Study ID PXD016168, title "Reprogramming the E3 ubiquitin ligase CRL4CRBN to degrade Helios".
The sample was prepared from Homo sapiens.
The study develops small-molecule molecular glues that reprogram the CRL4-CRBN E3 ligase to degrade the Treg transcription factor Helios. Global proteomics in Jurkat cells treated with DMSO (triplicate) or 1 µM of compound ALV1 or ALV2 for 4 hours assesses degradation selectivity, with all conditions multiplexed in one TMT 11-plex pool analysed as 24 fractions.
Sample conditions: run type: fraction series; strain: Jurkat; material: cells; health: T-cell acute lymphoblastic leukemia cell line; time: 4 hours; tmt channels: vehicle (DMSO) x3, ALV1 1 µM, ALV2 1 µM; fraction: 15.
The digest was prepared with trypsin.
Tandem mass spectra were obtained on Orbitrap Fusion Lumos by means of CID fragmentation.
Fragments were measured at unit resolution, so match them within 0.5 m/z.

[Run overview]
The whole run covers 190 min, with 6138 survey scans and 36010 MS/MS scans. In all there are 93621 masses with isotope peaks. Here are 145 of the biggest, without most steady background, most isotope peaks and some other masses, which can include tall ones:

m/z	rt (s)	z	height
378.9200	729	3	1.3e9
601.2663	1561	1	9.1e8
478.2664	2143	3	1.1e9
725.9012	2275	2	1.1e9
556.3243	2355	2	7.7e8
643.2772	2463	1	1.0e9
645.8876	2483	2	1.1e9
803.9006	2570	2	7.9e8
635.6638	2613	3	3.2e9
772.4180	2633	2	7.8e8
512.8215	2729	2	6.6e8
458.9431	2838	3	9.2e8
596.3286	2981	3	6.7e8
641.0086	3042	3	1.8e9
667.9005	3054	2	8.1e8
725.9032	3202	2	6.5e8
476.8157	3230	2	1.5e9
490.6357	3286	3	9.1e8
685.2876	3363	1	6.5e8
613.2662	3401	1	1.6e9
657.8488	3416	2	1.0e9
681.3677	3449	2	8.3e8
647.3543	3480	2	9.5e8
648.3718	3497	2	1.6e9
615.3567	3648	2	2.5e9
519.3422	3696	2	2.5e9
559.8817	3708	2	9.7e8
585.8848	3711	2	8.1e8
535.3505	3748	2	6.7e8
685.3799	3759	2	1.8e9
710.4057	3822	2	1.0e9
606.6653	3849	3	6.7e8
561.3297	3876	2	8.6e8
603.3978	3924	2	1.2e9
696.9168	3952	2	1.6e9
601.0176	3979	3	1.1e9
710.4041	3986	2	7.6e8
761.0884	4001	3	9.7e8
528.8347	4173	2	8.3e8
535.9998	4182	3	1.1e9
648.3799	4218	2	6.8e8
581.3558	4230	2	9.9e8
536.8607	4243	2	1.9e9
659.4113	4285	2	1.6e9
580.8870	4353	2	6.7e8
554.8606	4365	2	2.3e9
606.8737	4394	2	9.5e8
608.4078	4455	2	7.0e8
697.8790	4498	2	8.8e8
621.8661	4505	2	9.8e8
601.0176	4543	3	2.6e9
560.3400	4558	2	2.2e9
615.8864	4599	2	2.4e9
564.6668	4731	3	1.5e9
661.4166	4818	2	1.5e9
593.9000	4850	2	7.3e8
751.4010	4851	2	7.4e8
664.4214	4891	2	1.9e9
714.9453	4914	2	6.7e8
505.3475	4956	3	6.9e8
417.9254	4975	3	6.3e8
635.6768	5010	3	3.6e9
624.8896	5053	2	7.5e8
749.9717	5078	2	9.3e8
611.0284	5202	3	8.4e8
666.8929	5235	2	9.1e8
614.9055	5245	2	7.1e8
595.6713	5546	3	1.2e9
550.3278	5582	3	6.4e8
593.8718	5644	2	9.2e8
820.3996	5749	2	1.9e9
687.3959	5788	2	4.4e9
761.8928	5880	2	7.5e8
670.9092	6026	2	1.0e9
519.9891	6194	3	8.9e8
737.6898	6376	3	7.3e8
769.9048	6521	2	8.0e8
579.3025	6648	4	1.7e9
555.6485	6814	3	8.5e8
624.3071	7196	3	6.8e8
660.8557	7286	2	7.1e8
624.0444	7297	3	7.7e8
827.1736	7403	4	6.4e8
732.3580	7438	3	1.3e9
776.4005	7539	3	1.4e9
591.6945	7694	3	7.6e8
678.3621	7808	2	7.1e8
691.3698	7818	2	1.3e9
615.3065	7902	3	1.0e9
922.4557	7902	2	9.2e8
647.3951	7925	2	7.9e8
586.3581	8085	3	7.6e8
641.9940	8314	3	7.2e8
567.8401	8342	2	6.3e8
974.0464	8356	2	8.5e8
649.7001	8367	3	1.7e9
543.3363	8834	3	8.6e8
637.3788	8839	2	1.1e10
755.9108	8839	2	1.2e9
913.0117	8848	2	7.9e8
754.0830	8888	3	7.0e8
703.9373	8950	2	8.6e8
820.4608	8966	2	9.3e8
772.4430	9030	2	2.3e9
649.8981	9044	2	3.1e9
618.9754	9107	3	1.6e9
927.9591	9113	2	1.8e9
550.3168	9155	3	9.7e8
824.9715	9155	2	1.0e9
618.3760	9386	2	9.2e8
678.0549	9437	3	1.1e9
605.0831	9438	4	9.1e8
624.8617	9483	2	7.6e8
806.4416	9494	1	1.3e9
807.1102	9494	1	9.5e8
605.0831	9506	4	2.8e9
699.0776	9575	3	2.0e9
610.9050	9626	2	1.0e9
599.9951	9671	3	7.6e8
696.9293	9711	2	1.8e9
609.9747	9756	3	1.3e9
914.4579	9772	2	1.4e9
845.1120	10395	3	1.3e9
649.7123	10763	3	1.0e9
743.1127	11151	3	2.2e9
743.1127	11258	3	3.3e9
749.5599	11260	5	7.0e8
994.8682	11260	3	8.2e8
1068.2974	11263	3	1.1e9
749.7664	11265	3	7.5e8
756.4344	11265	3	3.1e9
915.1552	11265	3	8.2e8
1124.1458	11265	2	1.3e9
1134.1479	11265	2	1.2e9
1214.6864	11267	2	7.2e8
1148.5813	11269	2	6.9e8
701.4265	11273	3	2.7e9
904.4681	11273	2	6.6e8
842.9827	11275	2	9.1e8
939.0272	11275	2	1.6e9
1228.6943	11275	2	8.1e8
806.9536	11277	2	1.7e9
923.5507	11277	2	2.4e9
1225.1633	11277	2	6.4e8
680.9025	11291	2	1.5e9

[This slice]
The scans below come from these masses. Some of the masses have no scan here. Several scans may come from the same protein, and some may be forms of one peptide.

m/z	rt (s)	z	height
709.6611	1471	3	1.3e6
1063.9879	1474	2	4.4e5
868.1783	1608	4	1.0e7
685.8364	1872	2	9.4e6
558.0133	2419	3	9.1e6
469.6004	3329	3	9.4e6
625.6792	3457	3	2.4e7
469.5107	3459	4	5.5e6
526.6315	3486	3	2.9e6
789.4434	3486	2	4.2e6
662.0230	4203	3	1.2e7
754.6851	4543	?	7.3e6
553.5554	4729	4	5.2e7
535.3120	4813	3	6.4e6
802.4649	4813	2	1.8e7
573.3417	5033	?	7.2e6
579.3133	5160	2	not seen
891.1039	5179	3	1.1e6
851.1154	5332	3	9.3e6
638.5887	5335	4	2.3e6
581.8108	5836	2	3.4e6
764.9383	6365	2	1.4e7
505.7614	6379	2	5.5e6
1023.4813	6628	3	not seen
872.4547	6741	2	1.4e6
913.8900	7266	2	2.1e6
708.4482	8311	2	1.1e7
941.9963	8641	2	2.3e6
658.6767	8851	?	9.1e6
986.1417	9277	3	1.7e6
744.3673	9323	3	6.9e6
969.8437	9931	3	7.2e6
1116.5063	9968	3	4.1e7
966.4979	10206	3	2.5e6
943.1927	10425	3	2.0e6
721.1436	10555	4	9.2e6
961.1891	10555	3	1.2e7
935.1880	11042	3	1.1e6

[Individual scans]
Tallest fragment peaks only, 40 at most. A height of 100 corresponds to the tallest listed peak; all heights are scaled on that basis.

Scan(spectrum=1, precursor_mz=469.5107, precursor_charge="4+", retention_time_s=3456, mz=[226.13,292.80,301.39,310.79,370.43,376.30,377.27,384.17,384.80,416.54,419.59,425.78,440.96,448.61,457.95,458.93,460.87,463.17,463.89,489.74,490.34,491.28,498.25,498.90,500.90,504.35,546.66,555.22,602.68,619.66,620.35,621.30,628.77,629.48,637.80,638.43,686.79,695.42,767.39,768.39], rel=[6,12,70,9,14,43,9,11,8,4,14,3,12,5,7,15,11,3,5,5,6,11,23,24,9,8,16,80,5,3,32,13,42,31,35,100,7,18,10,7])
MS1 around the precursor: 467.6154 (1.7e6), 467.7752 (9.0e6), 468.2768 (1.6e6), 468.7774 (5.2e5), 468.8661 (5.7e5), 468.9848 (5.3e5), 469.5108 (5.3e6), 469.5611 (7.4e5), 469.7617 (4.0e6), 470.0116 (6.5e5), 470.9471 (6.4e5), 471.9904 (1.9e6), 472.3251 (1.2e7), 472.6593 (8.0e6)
Peak assignments: 376.30 [y1+], 504.35 [y2+], 301.39 [y3++], 498.25 [y7++], 555.22 [y8++], 370.43 [y8+++], 628.77 [y9++], 419.59 [y9+++], 491.28 [b2+], 620.35 [b3+], 310.79 [b3++], 767.39 [b4+], 490.34 [b6++], 637.80 [b9++], 463.17 [a2+], 377.27 [y1+ 13C], 621.30 [b3+ 13C]
Best candidate: [TMT6plex]-TC[Carbamidomethyl]EFIVHSAPQK[TMT6plex]
Conf.: secure, 99%
From: Vacuolar protein sorting-associated protein 26C (VPS26C, O14972)

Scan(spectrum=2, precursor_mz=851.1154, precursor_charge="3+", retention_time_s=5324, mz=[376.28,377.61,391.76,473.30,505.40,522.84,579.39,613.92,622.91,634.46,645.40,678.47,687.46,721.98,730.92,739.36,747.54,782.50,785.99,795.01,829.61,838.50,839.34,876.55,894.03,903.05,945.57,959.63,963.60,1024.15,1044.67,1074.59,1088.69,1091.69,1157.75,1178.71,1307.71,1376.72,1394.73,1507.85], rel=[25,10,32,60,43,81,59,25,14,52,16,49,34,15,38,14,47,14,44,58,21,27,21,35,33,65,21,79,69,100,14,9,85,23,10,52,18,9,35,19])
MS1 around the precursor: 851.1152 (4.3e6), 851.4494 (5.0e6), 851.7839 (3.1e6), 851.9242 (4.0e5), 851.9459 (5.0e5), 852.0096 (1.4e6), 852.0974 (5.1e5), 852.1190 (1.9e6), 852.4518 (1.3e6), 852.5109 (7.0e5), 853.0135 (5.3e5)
Peak assignments: 376.28 [y1+], 505.40 [y2+], 634.46 [y3+], 747.54 [y4+], 876.55 [y5+], 963.60 [y6+], 1091.69 [y7+], 1178.71 [y8+], 1307.71 [y9+], 1394.73 [y10+], 1507.85 [y11+], 782.50 [b6+], 391.76 [b6++], 1044.67 [b8+], 522.84 [b8++], 1157.75 [b9+], 579.39 [b9++], 622.91 [b10++], 687.46 [b11++], 730.92 [b12++], 795.01 [b13++], 838.50 [b14++], 903.05 [b15++], 959.63 [b16++], 1024.15 [b17++], 1088.69 [b18++], 1074.59 [y7-NH3+], 1376.72 [y10-H2O+], 613.92 [b10-H2O++], 721.98 [b12-H2O++], 785.99 [b13-H2O++], 829.61 [b14-H2O++], 894.03 [b15-H2O++], 473.30 [b7++ or a3+], 645.40 [b5+ or y9-H2O++], 945.57 [b7+ or y6-H2O+]
Best candidate: [TMT6plex]-AVTSGHYVLSESQSELEEK[TMT6plex]
Conf.: secure, 99%
From: PR domain zinc finger protein 10 (PRDM10, Q9NQV6)

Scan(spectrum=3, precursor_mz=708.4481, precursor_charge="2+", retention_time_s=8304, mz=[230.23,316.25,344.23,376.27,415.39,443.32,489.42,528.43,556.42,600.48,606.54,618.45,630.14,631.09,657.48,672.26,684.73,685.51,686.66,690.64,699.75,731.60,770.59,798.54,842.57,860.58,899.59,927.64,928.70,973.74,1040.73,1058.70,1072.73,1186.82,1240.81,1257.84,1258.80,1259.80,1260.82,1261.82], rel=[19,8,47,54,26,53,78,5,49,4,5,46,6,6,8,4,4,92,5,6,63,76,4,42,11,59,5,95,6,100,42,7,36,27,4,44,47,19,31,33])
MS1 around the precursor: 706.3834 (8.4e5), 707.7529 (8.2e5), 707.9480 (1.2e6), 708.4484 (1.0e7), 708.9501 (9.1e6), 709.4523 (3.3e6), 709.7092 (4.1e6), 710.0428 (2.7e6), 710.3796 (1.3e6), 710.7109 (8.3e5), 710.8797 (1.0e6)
Peak assignments: 376.27 [y1+], 489.42 [y2+], 618.45 [y3+], 731.60 [y4+], 860.58 [y5+], 973.74 [y6+], 1072.73 [y7+], 344.23 [b1+], 443.32 [b2+], 556.42 [b3+], 685.51 [b4+], 798.54 [b5+], 927.64 [b6+], 1040.73 [b7+], 600.48 [y3-H2O+], 842.57 [y5-H2O+], 316.25 [a1+], 415.39 [a2+], 528.43 [a3+], 657.48 [a4+], 770.59 [a5+], 899.59 [a6+], 699.75 [precursor-H2O++], 686.66 [b4+ 13C], 928.70 [b6+ 13C]
Best candidate: [TMT6plex]-NVLELEIK[TMT6plex]
Conf.: secure, 99%
From: Transcription initiation factor TFIID subunit 2 (TAF2, Q6P1X5)

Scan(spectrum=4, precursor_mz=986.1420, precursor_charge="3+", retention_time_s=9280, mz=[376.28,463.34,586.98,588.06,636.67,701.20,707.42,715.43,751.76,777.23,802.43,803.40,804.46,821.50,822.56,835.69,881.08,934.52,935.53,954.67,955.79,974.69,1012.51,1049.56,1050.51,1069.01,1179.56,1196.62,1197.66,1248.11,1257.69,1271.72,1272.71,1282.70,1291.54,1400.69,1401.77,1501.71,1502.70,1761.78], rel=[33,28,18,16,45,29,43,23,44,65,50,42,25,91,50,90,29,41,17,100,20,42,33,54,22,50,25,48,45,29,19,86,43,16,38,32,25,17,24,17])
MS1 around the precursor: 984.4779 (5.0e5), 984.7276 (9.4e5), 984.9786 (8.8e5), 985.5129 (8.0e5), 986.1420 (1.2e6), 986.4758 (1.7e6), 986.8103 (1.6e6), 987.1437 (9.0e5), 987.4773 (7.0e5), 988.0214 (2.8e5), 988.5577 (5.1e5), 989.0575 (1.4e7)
Peak assignments: 376.28 [y1+], 463.34 [y2+], 707.42 [y4+], 821.50 [y5+], 934.52 [y6+], 1049.56 [y7+], 1196.62 [y8+], 802.43 [b5+], 586.98 [b9++], 1271.72 [b10+], 1400.69 [b11+], 701.20 [b11++], 1501.71 [b12+], 751.76 [b12++], 881.08 [b14++], 954.67 [b15++], 1291.54 [b21++], 1179.56 [y8-NH3+], 822.56 [y5+ 13C], 935.53 [y6+ 13C], 1050.51 [y7+ 13C], 1197.66 [y8+ 13C], 1272.71 [b10+ 13C], 1401.77 [b11+ 13C]
Best candidate: [TMT6plex]-LGNC[Carbamidomethyl]QPSDAVETC[Carbamidomethyl]VFDLNDESK[TMT6plex]
Conf.: secure, 99%
From: Centrosomal protein of 76 kDa (CEP76, Q8TAP6)

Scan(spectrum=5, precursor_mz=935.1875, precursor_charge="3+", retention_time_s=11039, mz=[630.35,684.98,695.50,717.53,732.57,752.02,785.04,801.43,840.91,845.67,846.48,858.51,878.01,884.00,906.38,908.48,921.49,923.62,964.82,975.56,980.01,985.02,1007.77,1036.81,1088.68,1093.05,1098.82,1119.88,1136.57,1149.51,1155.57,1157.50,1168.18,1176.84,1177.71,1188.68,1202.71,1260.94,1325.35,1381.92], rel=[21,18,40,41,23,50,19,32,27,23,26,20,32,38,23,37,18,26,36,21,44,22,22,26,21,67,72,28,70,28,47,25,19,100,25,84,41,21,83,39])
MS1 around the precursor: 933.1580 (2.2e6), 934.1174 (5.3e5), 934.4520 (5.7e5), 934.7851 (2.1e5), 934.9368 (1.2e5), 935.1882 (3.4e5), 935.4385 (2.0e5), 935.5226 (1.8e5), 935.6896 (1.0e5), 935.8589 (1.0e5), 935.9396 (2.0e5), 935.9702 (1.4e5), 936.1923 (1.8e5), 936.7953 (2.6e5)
Peak assignments: 845.67 [y5+], 1088.68 [y7+], 1202.71 [y8+], 1155.57 [b5+], 695.50 [b7++], 752.02 [b8++], 801.43 [b9++], 858.51 [b10++], 980.01 [b12++], 1036.81 [b13++], 1093.05 [b14++], 1157.50 [b15++], 732.57 [y4+ or b2-H2O+]
Best candidate: [TMT6plex]-K[TMT6plex]YFEEYALVNQDILENK[TMT6plex]
Conf.: secure, 99%
From: DNA primase small subunit (PRIM1, P49642)

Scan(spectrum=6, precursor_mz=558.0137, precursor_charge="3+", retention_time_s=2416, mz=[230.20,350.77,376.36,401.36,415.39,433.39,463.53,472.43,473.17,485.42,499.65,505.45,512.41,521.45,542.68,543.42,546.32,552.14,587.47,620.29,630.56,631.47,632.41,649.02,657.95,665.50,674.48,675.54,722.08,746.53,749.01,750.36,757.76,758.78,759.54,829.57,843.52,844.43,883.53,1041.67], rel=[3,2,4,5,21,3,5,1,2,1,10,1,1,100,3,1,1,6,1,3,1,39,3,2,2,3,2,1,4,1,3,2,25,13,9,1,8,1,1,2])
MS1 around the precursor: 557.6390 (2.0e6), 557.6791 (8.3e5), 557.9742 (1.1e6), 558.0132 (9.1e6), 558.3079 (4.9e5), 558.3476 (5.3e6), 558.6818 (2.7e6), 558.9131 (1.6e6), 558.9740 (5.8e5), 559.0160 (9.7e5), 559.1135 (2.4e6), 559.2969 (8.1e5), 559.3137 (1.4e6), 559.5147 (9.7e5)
Peak assignments: 376.36 [y1+], 463.53 [y2+], 631.47 [y4+], 746.53 [y5+], 843.52 [y6+], 665.50 [y8++], 415.39 [b3++], 521.45 [b5++], 552.14 [precursor-H2O+++], 632.41 [y4+ 13C], 844.43 [y6+ 13C]
Best candidate: [TMT6plex]-LK[TMT6plex]EPDAPSK[TMT6plex]
Conf.: secure, 99%
From: Chromobox protein homolog 2 (CBX2, Q14781)

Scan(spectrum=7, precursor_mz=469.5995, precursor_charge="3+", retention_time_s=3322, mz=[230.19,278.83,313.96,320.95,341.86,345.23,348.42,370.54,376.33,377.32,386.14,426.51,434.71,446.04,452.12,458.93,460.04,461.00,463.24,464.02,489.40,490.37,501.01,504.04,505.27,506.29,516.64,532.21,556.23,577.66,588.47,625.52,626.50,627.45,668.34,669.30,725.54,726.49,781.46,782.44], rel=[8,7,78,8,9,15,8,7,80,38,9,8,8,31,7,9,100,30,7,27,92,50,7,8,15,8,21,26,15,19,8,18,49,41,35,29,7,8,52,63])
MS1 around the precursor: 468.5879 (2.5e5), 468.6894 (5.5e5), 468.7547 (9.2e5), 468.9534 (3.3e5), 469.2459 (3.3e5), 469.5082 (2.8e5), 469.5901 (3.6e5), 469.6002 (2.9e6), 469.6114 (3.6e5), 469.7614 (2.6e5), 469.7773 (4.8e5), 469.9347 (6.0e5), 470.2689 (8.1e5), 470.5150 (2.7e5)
Peak assignments: 376.33 [y1+], 489.40 [y2+], 626.50 [y3+], 313.96 [y3++], 370.54 [y4++], 452.12 [y5++], 532.21 [y6++], 345.23 [b1+], 505.27 [b2+], 668.34 [b3+], 781.46 [b4+], 460.04 [b5++], 516.64 [b6++], 464.02 [precursor-H2O+++]
Best candidate: [TMT6plex]-DC[Carbamidomethyl]YIHLK[TMT6plex]
Conf.: secure, 98%
From: PR domain zinc finger protein 10 (PRDM10, Q9NQV6)

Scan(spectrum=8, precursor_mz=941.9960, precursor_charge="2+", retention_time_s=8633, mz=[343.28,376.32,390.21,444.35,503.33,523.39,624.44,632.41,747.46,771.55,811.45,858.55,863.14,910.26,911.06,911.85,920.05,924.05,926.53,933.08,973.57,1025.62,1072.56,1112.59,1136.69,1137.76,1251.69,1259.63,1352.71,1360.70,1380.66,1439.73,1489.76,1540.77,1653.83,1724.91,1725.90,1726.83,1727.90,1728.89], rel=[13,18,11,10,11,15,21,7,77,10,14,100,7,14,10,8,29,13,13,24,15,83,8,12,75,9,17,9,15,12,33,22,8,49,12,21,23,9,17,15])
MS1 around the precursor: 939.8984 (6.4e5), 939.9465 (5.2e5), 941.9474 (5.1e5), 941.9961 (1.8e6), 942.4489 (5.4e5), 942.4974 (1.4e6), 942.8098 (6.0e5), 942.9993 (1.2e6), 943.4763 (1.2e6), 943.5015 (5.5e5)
Peak assignments: 376.32 [y1+], 523.39 [y2+], 624.44 [y3+], 771.55 [y4+], 858.55 [y5+], 973.57 [y6+], 1136.69 [y7+], 1251.69 [y8+], 1352.71 [y9+], 1439.73 [y10+], 1540.77 [y11+], 343.28 [b1+], 444.35 [b2+], 632.41 [b4+], 747.46 [b5+], 1025.62 [b7+], 1112.59 [b8+], 1259.63 [b9+], 1360.70 [b10+], 1489.76 [b11-H2O+], 503.33 [a3+], 933.08 [precursor-H2O++], 1137.76 [y7+ 13C]
Best candidate: [TMT6plex]-ITSTDYDSFTFK[TMT6plex]
Conf.: secure, 99%
From: PR domain zinc finger protein 10 (PRDM10, Q9NQV6)

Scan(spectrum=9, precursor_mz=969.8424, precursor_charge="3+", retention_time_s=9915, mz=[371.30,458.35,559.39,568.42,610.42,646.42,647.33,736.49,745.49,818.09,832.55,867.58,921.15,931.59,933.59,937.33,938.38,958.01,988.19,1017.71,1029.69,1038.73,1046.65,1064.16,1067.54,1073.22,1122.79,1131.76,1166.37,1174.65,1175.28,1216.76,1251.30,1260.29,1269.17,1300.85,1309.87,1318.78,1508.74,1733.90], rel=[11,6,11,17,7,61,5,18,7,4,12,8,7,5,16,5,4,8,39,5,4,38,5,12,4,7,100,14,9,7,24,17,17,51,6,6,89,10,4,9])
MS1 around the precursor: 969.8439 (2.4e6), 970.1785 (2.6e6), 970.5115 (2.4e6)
Peak assignments: 371.30 [y3+], 458.35 [y4+], 559.39 [y5+], 646.42 [y6+], 745.49 [y7+], 832.55 [y8+], 933.59 [y9+], 1046.65 [y10+], 1174.65 [y11+], 568.42 [b4+], 736.49 [b6+], 1017.71 [b9+], 818.09 [b14++], 1733.90 [b15+], 867.58 [b15++], 931.59 [b16++], 988.19 [b17++], 1038.73 [b18++], 1131.76 [b20++], 1175.28 [b21++], 1269.17 [b23++], 1318.78 [b24++], 1073.22 [b19-H2O++], 1166.37 [b21-H2O++], 1216.76 [b22-H2O++], 1260.29 [b23-H2O++], 1309.87 [b24-H2O++], 647.33 [y6+ 13C]
Best candidate: [TMT6plex]-GAPLPAPALEEDDEVQITSVSTSVPR
Conf.: probable, 90%
From: REST corepressor 2 (RCOR2, Q8IZ40)

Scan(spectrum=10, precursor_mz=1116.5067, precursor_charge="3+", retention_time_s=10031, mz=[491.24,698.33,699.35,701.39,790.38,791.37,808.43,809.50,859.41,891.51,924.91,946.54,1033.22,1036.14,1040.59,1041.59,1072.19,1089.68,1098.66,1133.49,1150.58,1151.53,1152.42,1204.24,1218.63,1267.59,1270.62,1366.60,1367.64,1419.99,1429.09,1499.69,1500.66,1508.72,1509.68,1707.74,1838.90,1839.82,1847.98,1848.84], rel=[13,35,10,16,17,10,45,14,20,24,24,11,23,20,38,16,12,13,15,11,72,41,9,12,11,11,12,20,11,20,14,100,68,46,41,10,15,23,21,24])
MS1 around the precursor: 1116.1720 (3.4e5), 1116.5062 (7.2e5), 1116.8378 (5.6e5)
Peak assignments: no assignments
Best candidate: unassigned

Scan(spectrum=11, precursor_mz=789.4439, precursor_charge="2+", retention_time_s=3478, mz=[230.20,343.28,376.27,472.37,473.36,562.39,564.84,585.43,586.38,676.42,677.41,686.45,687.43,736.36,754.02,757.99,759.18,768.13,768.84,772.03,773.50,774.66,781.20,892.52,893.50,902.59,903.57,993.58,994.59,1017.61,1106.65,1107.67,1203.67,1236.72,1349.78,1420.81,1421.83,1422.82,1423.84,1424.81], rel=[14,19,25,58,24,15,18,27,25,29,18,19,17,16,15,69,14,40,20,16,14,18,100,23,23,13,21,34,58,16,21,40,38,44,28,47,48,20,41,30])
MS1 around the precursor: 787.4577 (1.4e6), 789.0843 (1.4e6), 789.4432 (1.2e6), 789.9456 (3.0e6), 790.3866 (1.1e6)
Peak assignments: 376.27 [y1+], 562.39 [y3+], 676.42 [y4+], 892.52 [y6+], 993.58 [y7+], 1106.65 [y8+], 343.28 [b1+], 472.37 [b2+], 585.43 [b3+], 686.45 [b4+], 773.50 [b5+], 902.59 [b6+], 473.36 [b2+ 13C]
Best candidate: [TMT6plex]-LEITSENGEK[TMT6plex]
Conf.: secure, 99%
From: PR domain zinc finger protein 10 (PRDM10, Q9NQV6)

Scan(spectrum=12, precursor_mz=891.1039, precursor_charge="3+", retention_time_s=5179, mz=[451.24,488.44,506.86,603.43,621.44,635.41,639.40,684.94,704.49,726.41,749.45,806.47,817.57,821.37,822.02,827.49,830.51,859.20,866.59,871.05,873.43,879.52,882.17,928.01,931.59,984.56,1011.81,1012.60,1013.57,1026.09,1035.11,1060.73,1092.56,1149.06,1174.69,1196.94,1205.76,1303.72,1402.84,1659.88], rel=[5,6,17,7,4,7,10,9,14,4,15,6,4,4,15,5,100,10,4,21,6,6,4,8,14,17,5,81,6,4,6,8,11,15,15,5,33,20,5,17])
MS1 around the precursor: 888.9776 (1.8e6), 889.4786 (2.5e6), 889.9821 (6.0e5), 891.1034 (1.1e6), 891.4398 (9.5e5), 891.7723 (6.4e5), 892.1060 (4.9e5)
Peak assignments: 488.44 [y4+], 603.43 [y5+], 704.49 [y6+], 817.57 [y7+], 931.59 [y8+], 1174.69 [y10+], 1303.72 [y11+], 1402.84 [y12+], 1659.88 [y14+], 830.51 [y14++], 639.40 [b4+], 726.41 [b5+], 827.49 [b6+], 1012.60 [b8+], 506.86 [b8++], 635.41 [b10++], 684.94 [b11++], 749.45 [b12++], 806.47 [b13++], 871.05 [b14++], 928.01 [b15++], 1035.11 [b17++], 1149.06 [b19++], 1205.76 [b20++], 621.44 [b4-H2O+], 866.59 [b7-H2O+], 1026.09 [b17-H2O++], 984.56 [b16++ or a8+], 1060.73 [y9+ or y19++], 1092.56 [b18++ or b9-NH3+], 1013.57 [b8+ 13C]
Best candidate: [TMT6plex]-HANSSTGQPC[Carbamidomethyl]VENENLTDLISR
Conf.: secure, 99%
From: Protein lin-9 homolog (LIN9, Q5TKA1)

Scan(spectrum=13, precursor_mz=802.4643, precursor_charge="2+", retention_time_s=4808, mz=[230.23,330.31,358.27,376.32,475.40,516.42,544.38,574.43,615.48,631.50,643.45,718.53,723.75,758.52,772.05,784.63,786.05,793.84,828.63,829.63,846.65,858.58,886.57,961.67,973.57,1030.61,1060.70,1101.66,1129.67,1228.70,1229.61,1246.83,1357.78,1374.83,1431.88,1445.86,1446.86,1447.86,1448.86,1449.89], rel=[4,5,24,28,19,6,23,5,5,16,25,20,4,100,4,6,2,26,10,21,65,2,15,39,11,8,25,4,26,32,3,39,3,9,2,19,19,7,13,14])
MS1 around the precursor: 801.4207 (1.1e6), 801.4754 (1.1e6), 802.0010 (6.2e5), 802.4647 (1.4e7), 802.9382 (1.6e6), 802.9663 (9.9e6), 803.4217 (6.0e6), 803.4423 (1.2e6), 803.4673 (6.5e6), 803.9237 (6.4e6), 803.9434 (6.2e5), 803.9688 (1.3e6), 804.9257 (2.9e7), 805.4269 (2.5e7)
Peak assignments: 376.32 [y1+], 475.40 [y2+], 574.43 [y3+], 631.50 [y4+], 718.53 [y5+], 846.65 [y6+], 961.67 [y7+], 1060.70 [y8+], 1246.83 [y9+], 358.27 [b1+], 544.38 [b2+], 643.45 [b3+], 758.52 [b4+], 886.57 [b5+], 973.57 [b6+], 1030.61 [b7+], 1129.67 [b8+], 1228.70 [b9+], 828.63 [y6-H2O+], 829.63 [y6-NH3+], 330.31 [a1+], 516.42 [a2+], 615.48 [a3+], 858.58 [a5+], 1101.66 [a8+], 793.84 [precursor-H2O++], 1229.61 [b9+ 13C]
Best candidate: [TMT6plex]-QWVDQSGVVK[TMT6plex]
Conf.: secure, 99%
From: Transcription initiation factor TFIID subunit 2 (TAF2, Q6P1X5)

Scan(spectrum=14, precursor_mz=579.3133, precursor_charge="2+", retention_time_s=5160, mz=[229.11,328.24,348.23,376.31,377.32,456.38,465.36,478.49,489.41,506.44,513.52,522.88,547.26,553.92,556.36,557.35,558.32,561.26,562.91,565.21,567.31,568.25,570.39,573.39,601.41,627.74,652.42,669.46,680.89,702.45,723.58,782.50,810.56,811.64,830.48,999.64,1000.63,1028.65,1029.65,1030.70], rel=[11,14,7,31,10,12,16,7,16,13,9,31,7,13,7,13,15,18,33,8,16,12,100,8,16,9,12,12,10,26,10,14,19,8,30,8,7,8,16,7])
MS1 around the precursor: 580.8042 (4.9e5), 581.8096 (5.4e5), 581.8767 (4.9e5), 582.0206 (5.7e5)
Peak assignments: no assignments
Best candidate: unassigned

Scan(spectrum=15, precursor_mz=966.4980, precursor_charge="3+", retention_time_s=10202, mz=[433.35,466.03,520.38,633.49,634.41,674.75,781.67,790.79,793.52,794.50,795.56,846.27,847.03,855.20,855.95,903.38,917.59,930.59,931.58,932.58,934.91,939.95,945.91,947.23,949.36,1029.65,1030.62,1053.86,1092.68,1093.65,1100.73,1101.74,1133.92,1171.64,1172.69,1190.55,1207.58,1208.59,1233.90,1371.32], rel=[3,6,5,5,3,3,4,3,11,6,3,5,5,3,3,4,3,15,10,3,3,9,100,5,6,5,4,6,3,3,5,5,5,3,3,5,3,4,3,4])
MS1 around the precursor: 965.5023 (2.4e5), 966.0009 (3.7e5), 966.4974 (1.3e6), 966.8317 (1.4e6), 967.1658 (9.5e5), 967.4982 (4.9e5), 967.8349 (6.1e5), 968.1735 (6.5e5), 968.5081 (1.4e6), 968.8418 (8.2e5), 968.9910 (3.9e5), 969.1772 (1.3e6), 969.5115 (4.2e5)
Peak assignments: 433.35 [y2+], 520.38 [y3+], 633.49 [y4+], 793.52 [y5+], 930.59 [y6+], 1029.65 [y7+], 1100.73 [y8+], 1171.64 [y9+], 846.27 [y14++], 1092.68 [b8+], 1207.58 [b9+], 794.50 [y5+ 13C], 931.58 [y6+ 13C]
Best candidate: [TMT6plex]-ALSGM[Oxidation]C[Carbamidomethyl]NIDTGLTFAAVHC[Carbamidomethyl]LSGK[TMT6plex]
Conf.: secure, 99%
From: Ribonucleases P/MRP protein subunit POP1 (POP1, Q99575)

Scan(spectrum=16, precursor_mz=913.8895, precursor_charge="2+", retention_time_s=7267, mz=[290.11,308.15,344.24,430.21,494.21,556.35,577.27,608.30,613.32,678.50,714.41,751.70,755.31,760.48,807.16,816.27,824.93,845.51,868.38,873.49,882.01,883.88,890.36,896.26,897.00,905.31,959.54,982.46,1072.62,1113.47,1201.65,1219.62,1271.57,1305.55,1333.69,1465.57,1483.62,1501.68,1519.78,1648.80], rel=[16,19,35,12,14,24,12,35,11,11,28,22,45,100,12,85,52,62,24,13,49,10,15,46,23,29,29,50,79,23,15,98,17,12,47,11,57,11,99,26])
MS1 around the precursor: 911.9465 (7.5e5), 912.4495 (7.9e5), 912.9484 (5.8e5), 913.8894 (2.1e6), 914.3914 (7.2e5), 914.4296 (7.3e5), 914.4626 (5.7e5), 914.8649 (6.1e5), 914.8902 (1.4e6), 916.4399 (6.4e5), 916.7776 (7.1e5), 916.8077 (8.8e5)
Peak assignments: 308.15 [y2+], 494.21 [y3+], 608.30 [y4+], 755.31 [y5+], 868.38 [y6+], 982.46 [y7+], 1113.47 [y8+], 1271.57 [y10+], 1483.62 [y12+], 344.24 [b1+], 556.35 [b3+], 613.32 [b4+], 714.41 [b5+], 845.51 [b6+], 959.54 [b7+], 1072.62 [b8+], 1219.62 [b9+], 1333.69 [b10+], 1519.78 [b11+], 1648.80 [b12+], 290.11 [y2-H2O+], 1465.57 [y12-H2O+], 1201.65 [b9-H2O+], 1501.68 [b11-H2O+]
Best candidate: [TMT6plex]-NPDGTMNLM[Oxidation]NWEC[Carbamidomethyl]
Conf.: secure, 99%
From: SUMO-conjugating enzyme UBC9 (UBE2I, P63279)

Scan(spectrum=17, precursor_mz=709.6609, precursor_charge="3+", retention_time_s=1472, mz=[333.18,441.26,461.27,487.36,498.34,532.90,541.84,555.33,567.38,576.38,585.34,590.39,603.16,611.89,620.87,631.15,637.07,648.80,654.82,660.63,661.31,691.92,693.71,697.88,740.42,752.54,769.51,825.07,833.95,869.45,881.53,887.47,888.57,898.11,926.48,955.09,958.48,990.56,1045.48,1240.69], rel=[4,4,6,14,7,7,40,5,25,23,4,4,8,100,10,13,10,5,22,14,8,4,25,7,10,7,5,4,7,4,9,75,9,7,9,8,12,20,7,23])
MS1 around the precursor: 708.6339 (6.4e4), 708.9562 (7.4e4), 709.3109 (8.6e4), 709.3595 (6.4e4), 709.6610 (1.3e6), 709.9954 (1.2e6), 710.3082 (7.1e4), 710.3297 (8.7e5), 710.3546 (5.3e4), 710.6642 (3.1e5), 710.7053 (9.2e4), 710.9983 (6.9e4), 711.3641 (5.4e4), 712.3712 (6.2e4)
Peak assignments: 333.18 [y4+], 461.27 [y5+], 590.39 [y6+], 661.31 [y7+], 887.47 [y9+], 958.48 [y10+], 1045.48 [y11+], 487.36 [b3+], 752.54 [b6+], 881.53 [b7+], 441.26 [b7++], 498.34 [b8++], 541.84 [b9++], 585.34 [b10++], 1240.69 [b11+], 620.87 [b11++], 769.51 [b14++], 833.95 [b15++], 898.11 [b16++], 926.48 [b17++], 955.09 [b18++], 990.56 [b19++], 576.38 [b10-H2O++], 611.89 [b11-H2O++], 660.63 [b12-H2O++], 825.07 [b15-H2O++], 888.57 [y9+ 13C]
Best candidate: [TMT6plex]-AADPPAENSSAPEAEQGGAE
Conf.: secure, 99%
From: Y-box-binding protein 1 (YBX1, P67809)

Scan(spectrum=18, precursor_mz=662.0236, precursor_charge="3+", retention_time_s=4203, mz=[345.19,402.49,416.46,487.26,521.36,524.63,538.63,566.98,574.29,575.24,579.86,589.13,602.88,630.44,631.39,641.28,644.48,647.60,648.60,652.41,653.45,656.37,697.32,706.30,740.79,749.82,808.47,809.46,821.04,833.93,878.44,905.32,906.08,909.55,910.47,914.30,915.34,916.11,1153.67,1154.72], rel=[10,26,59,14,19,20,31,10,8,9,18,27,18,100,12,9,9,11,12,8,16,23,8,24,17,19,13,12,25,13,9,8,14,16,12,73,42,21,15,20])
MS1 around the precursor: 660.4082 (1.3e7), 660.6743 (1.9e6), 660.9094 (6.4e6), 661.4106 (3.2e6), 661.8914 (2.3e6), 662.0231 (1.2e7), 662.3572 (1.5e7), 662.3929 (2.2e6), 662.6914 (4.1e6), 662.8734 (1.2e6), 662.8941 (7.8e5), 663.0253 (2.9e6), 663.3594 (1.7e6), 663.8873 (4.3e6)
Peak assignments: 487.26 [y5+], 574.29 [y6+], 808.47 [y8+], 909.55 [y9+], 1153.67 [y11+], 345.19 [b1+], 416.46 [b3++], 538.63 [b5++], 589.13 [b6++], 706.30 [b8++], 749.82 [b9++], 833.93 [b11++], 653.45 [b7-H2O++], 656.37 [precursor-H2O+++]
Best candidate: [TMT6plex]-DK[TMT6plex]EPFTFSSPASGR
Conf.: secure, 99%
From: Transcription initiation factor TFIID subunit 2 (TAF2, Q6P1X5)

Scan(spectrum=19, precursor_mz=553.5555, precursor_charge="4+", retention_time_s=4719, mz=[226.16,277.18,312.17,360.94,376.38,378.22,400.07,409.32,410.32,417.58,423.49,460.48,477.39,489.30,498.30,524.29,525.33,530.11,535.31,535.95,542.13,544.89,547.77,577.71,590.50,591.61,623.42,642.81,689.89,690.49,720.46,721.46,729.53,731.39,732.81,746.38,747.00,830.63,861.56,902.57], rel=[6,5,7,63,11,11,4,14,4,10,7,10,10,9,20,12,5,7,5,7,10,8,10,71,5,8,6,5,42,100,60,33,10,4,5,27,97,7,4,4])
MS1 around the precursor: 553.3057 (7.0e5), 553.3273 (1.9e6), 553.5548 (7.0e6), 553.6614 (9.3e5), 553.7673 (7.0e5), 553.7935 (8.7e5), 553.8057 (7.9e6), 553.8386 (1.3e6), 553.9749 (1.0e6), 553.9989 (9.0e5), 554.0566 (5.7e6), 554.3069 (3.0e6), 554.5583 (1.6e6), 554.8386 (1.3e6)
Peak assignments: 409.32 [y3+], 524.29 [y4+], 623.42 [y5+], 720.46 [y6+], 360.94 [y6++], 417.58 [y7++], 530.11 [y9++], 590.50 [y15+++], 477.39 [b6++], 542.13 [b7++], 577.71 [b8++], 689.89 [b10++], 746.38 [b11++], 410.32 [y3+ 13C], 525.33 [y4+ 13C], 721.46 [y6+ 13C]
Best candidate: [TMT6plex]-RGPVWQEAPQLPVDPHR
Conf.: secure, 99%
From: ATP-dependent RNA helicase DHX30 (DHX30, Q7L2E3)

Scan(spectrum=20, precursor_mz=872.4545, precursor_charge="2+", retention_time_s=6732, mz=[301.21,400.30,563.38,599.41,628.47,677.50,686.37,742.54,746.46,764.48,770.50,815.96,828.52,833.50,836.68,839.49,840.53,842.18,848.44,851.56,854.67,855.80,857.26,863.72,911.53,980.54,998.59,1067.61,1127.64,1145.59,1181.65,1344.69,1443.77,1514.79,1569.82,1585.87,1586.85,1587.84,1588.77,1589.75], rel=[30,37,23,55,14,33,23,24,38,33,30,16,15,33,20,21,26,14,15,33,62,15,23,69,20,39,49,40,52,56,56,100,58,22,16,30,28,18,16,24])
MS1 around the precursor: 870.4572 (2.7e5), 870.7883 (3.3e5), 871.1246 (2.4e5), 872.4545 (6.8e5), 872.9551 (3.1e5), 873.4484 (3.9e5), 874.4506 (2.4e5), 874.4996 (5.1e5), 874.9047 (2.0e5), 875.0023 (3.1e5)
Peak assignments: 599.41 [y6+], 746.46 [y7+], 833.50 [y8+], 980.54 [y9+], 1067.61 [y10+], 1181.65 [y11+], 1344.69 [y12+], 1443.77 [y13+], 301.21 [b1+], 400.30 [b2+], 563.38 [b3+], 677.50 [b4+], 764.48 [b5+], 911.53 [b6+], 998.59 [b7+], 1145.59 [b8+], 1569.82 [b13+], 1127.64 [b8-H2O+], 863.72 [precursor-H2O++]
Best candidate: [TMT6plex]-AVYNSFSFPGQAAR
Conf.: secure, 99%
From: Isoform 4 of CCR4-NOT transcription complex subunit 4 (CNOT4, O95628-4) (or a close relative)

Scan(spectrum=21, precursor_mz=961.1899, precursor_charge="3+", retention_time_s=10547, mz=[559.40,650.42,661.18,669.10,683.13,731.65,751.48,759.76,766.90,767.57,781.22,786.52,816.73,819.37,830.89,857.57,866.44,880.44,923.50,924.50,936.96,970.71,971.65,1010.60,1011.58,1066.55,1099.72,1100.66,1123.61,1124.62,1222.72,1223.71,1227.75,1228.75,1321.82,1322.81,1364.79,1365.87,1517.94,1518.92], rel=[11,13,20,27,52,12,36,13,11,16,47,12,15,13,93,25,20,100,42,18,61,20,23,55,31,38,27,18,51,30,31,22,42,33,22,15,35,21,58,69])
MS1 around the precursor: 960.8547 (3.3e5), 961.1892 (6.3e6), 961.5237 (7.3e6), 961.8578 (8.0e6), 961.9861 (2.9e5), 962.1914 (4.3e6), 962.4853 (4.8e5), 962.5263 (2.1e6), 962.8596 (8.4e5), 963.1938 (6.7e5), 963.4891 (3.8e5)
Peak assignments: 650.42 [y4+], 751.48 [y5+], 866.44 [y6+], 923.50 [y7+], 1010.60 [y8+], 1123.61 [y9+], 1222.72 [y10+], 1321.82 [y11+], 661.18 [y11++], 1517.94 [y13+], 759.76 [y13++], 559.40 [b3+], 786.52 [b5+], 857.57 [b6+], 970.71 [b7+], 1099.72 [b8+], 1227.75 [b9+], 1364.79 [b10+], 683.13 [b10++], 731.65 [b11++], 781.22 [b12++], 830.89 [b13++], 880.44 [b14++], 936.96 [b15++], 1066.55 [b18++], 924.50 [y7+ 13C], 1011.58 [y8+ 13C], 1100.66 [b8+ 13C], 1124.62 [y9+ 13C], 1223.71 [y10+ 13C], 1228.75 [b9+ 13C], 1322.81 [y11+ 13C], 1365.87 [b10+ 13C]
Best candidate: [TMT6plex]-DTILNAIEQHPVVVISGDTGC[Carbamidomethyl]GK[TMT6plex]
Conf.: secure, 99%
From: ATP-dependent RNA helicase DHX30 (DHX30, Q7L2E3)

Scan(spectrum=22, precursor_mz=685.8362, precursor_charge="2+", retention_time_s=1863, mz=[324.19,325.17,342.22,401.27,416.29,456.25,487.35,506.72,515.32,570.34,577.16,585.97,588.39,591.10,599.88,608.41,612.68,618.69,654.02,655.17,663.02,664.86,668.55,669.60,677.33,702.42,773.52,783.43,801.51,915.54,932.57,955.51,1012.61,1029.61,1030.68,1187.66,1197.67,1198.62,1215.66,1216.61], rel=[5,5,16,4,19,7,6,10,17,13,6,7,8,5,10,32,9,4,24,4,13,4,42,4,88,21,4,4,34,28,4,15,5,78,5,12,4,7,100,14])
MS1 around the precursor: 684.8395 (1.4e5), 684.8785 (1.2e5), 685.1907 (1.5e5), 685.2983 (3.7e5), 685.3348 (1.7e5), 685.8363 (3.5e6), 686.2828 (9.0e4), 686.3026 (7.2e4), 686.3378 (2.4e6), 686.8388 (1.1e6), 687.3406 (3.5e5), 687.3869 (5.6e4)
Peak assignments: 342.22 [y2+], 456.25 [y3+], 955.51 [y8+], 416.29 [b2+], 487.35 [b3+], 588.39 [b4+], 702.42 [b5+], 801.51 [b6+], 915.54 [b7+], 1029.61 [b8+], 1215.66 [b9+], 324.19 [y2-H2O+], 1012.61 [b8-NH3+], 1197.67 [b9-H2O+], 1198.62 [b9-NH3+], 773.52 [a6+], 1187.66 [a9+], 570.34 [y4+ or b4-H2O+], 1030.68 [b8+ 13C], 1216.61 [b9+ 13C]
Best candidate: [TMT6plex]-ADATNVNNWH
Conf.: secure, 99%
From: Activator of 90 kDa heat shock protein ATPase homolog 1 (AHSA1, O95433)

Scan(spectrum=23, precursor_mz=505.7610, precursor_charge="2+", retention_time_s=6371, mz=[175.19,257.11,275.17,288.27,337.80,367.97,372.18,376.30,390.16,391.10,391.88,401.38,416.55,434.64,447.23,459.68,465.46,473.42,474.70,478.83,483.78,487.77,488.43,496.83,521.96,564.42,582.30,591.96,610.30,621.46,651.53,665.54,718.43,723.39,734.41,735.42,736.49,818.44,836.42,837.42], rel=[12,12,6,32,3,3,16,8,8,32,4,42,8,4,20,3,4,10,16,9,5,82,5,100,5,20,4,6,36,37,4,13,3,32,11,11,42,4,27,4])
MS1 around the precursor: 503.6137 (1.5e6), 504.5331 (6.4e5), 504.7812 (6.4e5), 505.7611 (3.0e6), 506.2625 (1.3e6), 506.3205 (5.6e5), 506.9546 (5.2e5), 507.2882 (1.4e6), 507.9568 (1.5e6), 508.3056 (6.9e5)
Peak assignments: no assignments
Best candidate: no confident match

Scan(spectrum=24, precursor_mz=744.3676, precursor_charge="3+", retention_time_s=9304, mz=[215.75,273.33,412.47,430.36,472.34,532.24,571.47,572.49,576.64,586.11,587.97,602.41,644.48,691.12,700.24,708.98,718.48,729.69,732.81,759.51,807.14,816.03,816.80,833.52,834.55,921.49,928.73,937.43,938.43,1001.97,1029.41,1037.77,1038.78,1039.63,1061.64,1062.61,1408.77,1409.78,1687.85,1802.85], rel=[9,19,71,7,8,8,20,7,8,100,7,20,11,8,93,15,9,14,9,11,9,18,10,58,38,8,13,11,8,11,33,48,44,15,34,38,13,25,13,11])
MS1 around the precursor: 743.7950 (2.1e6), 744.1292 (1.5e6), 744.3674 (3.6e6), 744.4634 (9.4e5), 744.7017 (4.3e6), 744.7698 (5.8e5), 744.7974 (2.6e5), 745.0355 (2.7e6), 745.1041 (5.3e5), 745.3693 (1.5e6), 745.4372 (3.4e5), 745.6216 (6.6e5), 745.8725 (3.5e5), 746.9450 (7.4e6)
Peak assignments: 430.36 [y3+], 215.75 [y3++], 273.33 [y4++], 412.47 [y6++], 586.11 [y9++], 700.24 [y11++], 937.43 [y15++], 472.34 [b2+], 571.47 [b3+], 718.48 [b4+], 833.52 [b5+], 1061.64 [b7+], 1408.77 [b10+], 1029.41 [b15++], 921.49 [y7-NH3+], 576.64 [y9-H2O++], 691.12 [y11-H2O++], 587.97 [b8-H2O++], 928.73 [y15-NH3++ or b6-H2O+], 572.49 [b3+ 13C], 834.55 [b5+ 13C]
Best candidate: [TMT6plex]-ELVFDIDMTDYDDVRR
Conf.: secure, 99%
From: DNA primase small subunit (PRIM1, P49642)

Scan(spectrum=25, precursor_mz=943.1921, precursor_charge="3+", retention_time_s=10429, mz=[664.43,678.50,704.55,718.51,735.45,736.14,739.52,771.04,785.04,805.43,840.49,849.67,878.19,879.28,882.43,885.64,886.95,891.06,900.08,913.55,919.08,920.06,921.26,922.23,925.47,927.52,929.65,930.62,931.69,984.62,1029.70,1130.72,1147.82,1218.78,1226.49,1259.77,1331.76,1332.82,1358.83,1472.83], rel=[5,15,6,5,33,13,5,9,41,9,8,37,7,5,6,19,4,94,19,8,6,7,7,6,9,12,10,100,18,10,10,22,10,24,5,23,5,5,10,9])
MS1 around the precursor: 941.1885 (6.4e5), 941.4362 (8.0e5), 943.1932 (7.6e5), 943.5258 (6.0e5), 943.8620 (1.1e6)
Peak assignments: 704.55 [y4+], 930.62 [y6+], 1029.70 [y7+], 1130.72 [y8+], 1259.77 [y9+], 1358.83 [y10+], 1472.83 [y11+], 805.43 [y12++], 885.64 [b7+], 984.62 [b8+], 1147.82 [b9+], 1218.78 [b10+], 678.50 [b11++], 735.45 [b12++], 785.04 [b13++], 849.67 [b14++], 900.08 [b15++], 891.06 [b15-H2O++], 931.69 [y6+ 13C]
Best candidate: [TMT6plex]-VALSGLDVYAHNVETVPELQSK[TMT6plex]
Conf.: secure, 99%
From: Lipoyl synthase, mitochondrial (LIAS, O43766)

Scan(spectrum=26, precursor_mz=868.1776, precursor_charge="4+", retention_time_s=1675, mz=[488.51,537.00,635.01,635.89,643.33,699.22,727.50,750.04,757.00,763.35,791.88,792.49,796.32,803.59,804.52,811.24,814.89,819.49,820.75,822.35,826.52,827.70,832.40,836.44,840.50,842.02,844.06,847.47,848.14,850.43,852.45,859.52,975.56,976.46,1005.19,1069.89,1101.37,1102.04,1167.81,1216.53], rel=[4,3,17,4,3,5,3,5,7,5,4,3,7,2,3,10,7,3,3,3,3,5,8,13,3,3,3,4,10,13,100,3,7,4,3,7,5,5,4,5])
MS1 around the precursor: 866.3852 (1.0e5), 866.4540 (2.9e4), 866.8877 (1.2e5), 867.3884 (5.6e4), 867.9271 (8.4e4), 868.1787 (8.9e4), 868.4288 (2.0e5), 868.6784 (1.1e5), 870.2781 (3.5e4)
Peak assignments: no assignments
Best candidate: not identified

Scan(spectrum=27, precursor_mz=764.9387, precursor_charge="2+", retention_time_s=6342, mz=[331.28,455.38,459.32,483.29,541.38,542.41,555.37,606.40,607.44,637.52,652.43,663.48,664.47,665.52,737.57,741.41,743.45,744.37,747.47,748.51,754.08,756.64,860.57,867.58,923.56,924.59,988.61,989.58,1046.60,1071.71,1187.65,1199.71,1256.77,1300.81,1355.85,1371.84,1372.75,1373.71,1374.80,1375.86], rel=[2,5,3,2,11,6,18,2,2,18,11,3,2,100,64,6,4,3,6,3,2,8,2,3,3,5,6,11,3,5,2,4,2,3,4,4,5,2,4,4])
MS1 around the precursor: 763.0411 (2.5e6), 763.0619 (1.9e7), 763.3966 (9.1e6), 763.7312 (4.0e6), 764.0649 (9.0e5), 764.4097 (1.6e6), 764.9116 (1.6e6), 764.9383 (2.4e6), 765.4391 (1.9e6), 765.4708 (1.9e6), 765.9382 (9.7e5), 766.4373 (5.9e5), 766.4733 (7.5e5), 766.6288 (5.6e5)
Peak assignments: 541.38 [y5+], 923.56 [y9+], 331.28 [b1+], 459.32 [b2+], 606.40 [b3+], 663.48 [b4+], 988.61 [b7+], 652.43 [y6-H2O+], 743.45 [b5-NH3+], 744.37 [b5-NH3+ 13C]
Best candidate: [TMT6plex]-TQFGPVEGPLVR
Conf.: probable, 90%
From: PR domain zinc finger protein 10 (PRDM10, Q9NQV6)

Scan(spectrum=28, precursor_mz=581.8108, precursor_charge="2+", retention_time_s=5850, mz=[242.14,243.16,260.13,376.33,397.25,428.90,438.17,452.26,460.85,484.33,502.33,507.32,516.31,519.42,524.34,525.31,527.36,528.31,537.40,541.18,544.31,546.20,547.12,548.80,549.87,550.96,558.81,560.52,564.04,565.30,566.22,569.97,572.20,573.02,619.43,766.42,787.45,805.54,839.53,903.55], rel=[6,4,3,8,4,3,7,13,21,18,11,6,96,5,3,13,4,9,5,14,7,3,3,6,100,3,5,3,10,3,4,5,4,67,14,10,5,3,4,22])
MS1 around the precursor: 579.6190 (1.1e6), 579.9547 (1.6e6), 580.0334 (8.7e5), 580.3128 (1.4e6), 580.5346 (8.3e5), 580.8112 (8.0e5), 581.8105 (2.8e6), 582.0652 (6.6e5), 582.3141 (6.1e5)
Peak assignments: 260.13 [y2+], 397.25 [y3+], 544.31 [y4+], 619.43 [b3+], 766.42 [b4+], 903.55 [b5+], 452.26 [b5++], 516.31 [b6++], 242.14 [y2-H2O+], 527.36 [y4-NH3+], 573.02 [precursor-H2O++]
Best candidate: [TMT6plex]-FLEM[Oxidation]HQL
Conf.: probable, 95%
From: Phosphoserine aminotransferase (PSAT1, Q9Y617)

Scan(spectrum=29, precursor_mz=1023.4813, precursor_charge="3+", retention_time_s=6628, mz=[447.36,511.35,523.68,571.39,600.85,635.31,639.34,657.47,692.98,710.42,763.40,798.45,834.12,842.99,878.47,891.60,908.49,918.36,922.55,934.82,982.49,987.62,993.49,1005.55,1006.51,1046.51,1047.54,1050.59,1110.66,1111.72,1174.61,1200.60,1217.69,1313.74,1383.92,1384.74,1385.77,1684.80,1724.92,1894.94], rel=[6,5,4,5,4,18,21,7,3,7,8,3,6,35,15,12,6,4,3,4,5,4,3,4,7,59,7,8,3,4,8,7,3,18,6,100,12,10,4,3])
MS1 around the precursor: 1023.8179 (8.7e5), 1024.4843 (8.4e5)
Peak assignments: 635.31 [y5+], 763.40 [y6+], 1046.51 [y9+], 1174.61 [y10+], 1684.80 [y15+], 842.99 [y15++], 908.49 [b5+], 1200.60 [b7+], 600.85 [b7++], 1313.74 [b8+], 657.47 [b8++], 1384.74 [b9+], 692.98 [b9++], 1724.92 [b12+], 891.60 [b13++], 1894.94 [b14+], 1217.69 [b19++], 834.12 [y15-H2O++], 878.47 [y7+ or y16++], 1047.54 [y9+ 13C], 1385.77 [b9+ 13C]
Best candidate: [TMT6plex]-VQQYC[Carbamidomethyl]YELAPDQGLQPADQPTDM[Oxidation]R
Conf.: probable, 90%
From: Protein lin-9 homolog (LIN9, Q5TKA1)

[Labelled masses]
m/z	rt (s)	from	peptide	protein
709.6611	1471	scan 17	[TMT6plex]-AADPPAENSSAPEAEQGGAE	YBX1
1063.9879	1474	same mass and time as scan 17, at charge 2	[TMT6plex]-AADPPAENSSAPEAEQGGAE	YBX1
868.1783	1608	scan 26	unknown	-
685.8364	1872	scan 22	[TMT6plex]-ADATNVNNWH	AHSA1
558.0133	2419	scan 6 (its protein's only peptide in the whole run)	[TMT6plex]-LK[TMT6plex]EPDAPSK[TMT6plex]	CBX2 (rests on one peptide)
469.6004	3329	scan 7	[TMT6plex]-DC[Carbamidomethyl]YIHLK[TMT6plex]	PRDM10
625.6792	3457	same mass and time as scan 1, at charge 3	[TMT6plex]-TC[Carbamidomethyl]EFIVHSAPQK[TMT6plex]	VPS26C
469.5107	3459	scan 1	[TMT6plex]-TC[Carbamidomethyl]EFIVHSAPQK[TMT6plex]	VPS26C
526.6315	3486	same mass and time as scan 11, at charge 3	[TMT6plex]-LEITSENGEK[TMT6plex]	PRDM10
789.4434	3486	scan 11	[TMT6plex]-LEITSENGEK[TMT6plex]	PRDM10
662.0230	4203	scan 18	[TMT6plex]-DK[TMT6plex]EPFTFSSPASGR	TAF2
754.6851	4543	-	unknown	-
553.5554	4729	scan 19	[TMT6plex]-RGPVWQEAPQLPVDPHR	DHX30
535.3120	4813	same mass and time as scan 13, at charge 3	[TMT6plex]-QWVDQSGVVK[TMT6plex]	TAF2
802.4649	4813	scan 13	[TMT6plex]-QWVDQSGVVK[TMT6plex]	TAF2
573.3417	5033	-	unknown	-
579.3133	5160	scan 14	unknown	-
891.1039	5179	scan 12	[TMT6plex]-HANSSTGQPC[Carbamidomethyl]VENENLTDLISR	LIN9
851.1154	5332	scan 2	[TMT6plex]-AVTSGHYVLSESQSELEEK[TMT6plex]	PRDM10
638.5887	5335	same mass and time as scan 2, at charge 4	[TMT6plex]-AVTSGHYVLSESQSELEEK[TMT6plex]	PRDM10
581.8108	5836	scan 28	[TMT6plex]-FLEM[Oxidation]HQL	PSAT1
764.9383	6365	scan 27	[TMT6plex]-TQFGPVEGPLVR	PRDM10
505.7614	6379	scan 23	unknown	-
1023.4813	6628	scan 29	[TMT6plex]-VQQYC[Carbamidomethyl]YELAPDQGLQPADQPTDM[Oxidation]R	LIN9
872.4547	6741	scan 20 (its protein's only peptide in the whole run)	[TMT6plex]-AVYNSFSFPGQAAR	CNOT4 (or a close relative) (rests on one peptide)
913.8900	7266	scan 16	[TMT6plex]-NPDGTMNLM[Oxidation]NWEC[Carbamidomethyl]	UBE2I
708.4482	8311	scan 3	[TMT6plex]-NVLELEIK[TMT6plex]	TAF2
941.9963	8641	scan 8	[TMT6plex]-ITSTDYDSFTFK[TMT6plex]	PRDM10
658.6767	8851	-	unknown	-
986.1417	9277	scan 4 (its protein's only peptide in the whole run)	[TMT6plex]-LGNC[Carbamidomethyl]QPSDAVETC[Carbamidomethyl]VFDLNDESK[TMT6plex]	CEP76 (rests on one peptide)
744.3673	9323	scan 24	[TMT6plex]-ELVFDIDMTDYDDVRR	PRIM1
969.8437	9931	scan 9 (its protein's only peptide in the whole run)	[TMT6plex]-GAPLPAPALEEDDEVQITSVSTSVPR	RCOR2 (rests on one peptide)
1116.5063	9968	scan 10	unknown	-
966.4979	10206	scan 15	[TMT6plex]-ALSGM[Oxidation]C[Carbamidomethyl]NIDTGLTFAAVHC[Carbamidomethyl]LSGK[TMT6plex]	POP1
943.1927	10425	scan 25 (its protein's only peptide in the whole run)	[TMT6plex]-VALSGLDVYAHNVETVPELQSK[TMT6plex]	LIAS (rests on one peptide)
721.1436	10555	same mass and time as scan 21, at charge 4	[TMT6plex]-DTILNAIEQHPVVVISGDTGC[Carbamidomethyl]GK[TMT6plex]	DHX30
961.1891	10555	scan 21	[TMT6plex]-DTILNAIEQHPVVVISGDTGC[Carbamidomethyl]GK[TMT6plex]	DHX30
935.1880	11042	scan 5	[TMT6plex]-K[TMT6plex]YFEEYALVNQDILENK[TMT6plex]	PRIM1

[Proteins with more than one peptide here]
- Scans 2, 7, 8, 11 and 27: 5 peptides of PR domain zinc finger protein 10 (PRDM10, Q9NQV6). These scans cover residues 231-242, 248-254, 414-423, 717-728 and 1077-1095 of its 1147 residues.
- Scans 3, 13 and 18: 3 peptides of Transcription initiation factor TFIID subunit 2 (TAF2, Q6P1X5). These scans cover residues 521-530, 542-549 and 1177-1190 of its 1199 residues.
- Scans 5 and 24: 2 peptides of DNA primase small subunit (PRIM1, P49642). These scans cover residues 105-120 and 221-237 of its 420 residues.
- Scans 12 and 29: 2 peptides of Protein lin-9 homolog (LIN9, Q5TKA1). These scans cover residues 409-432 and 445-466 of its 542 residues.
- Scans 19 and 21: 2 peptides of ATP-dependent RNA helicase DHX30 (DHX30, Q7L2E3). These scans cover residues 424-463 of its 1194 residues.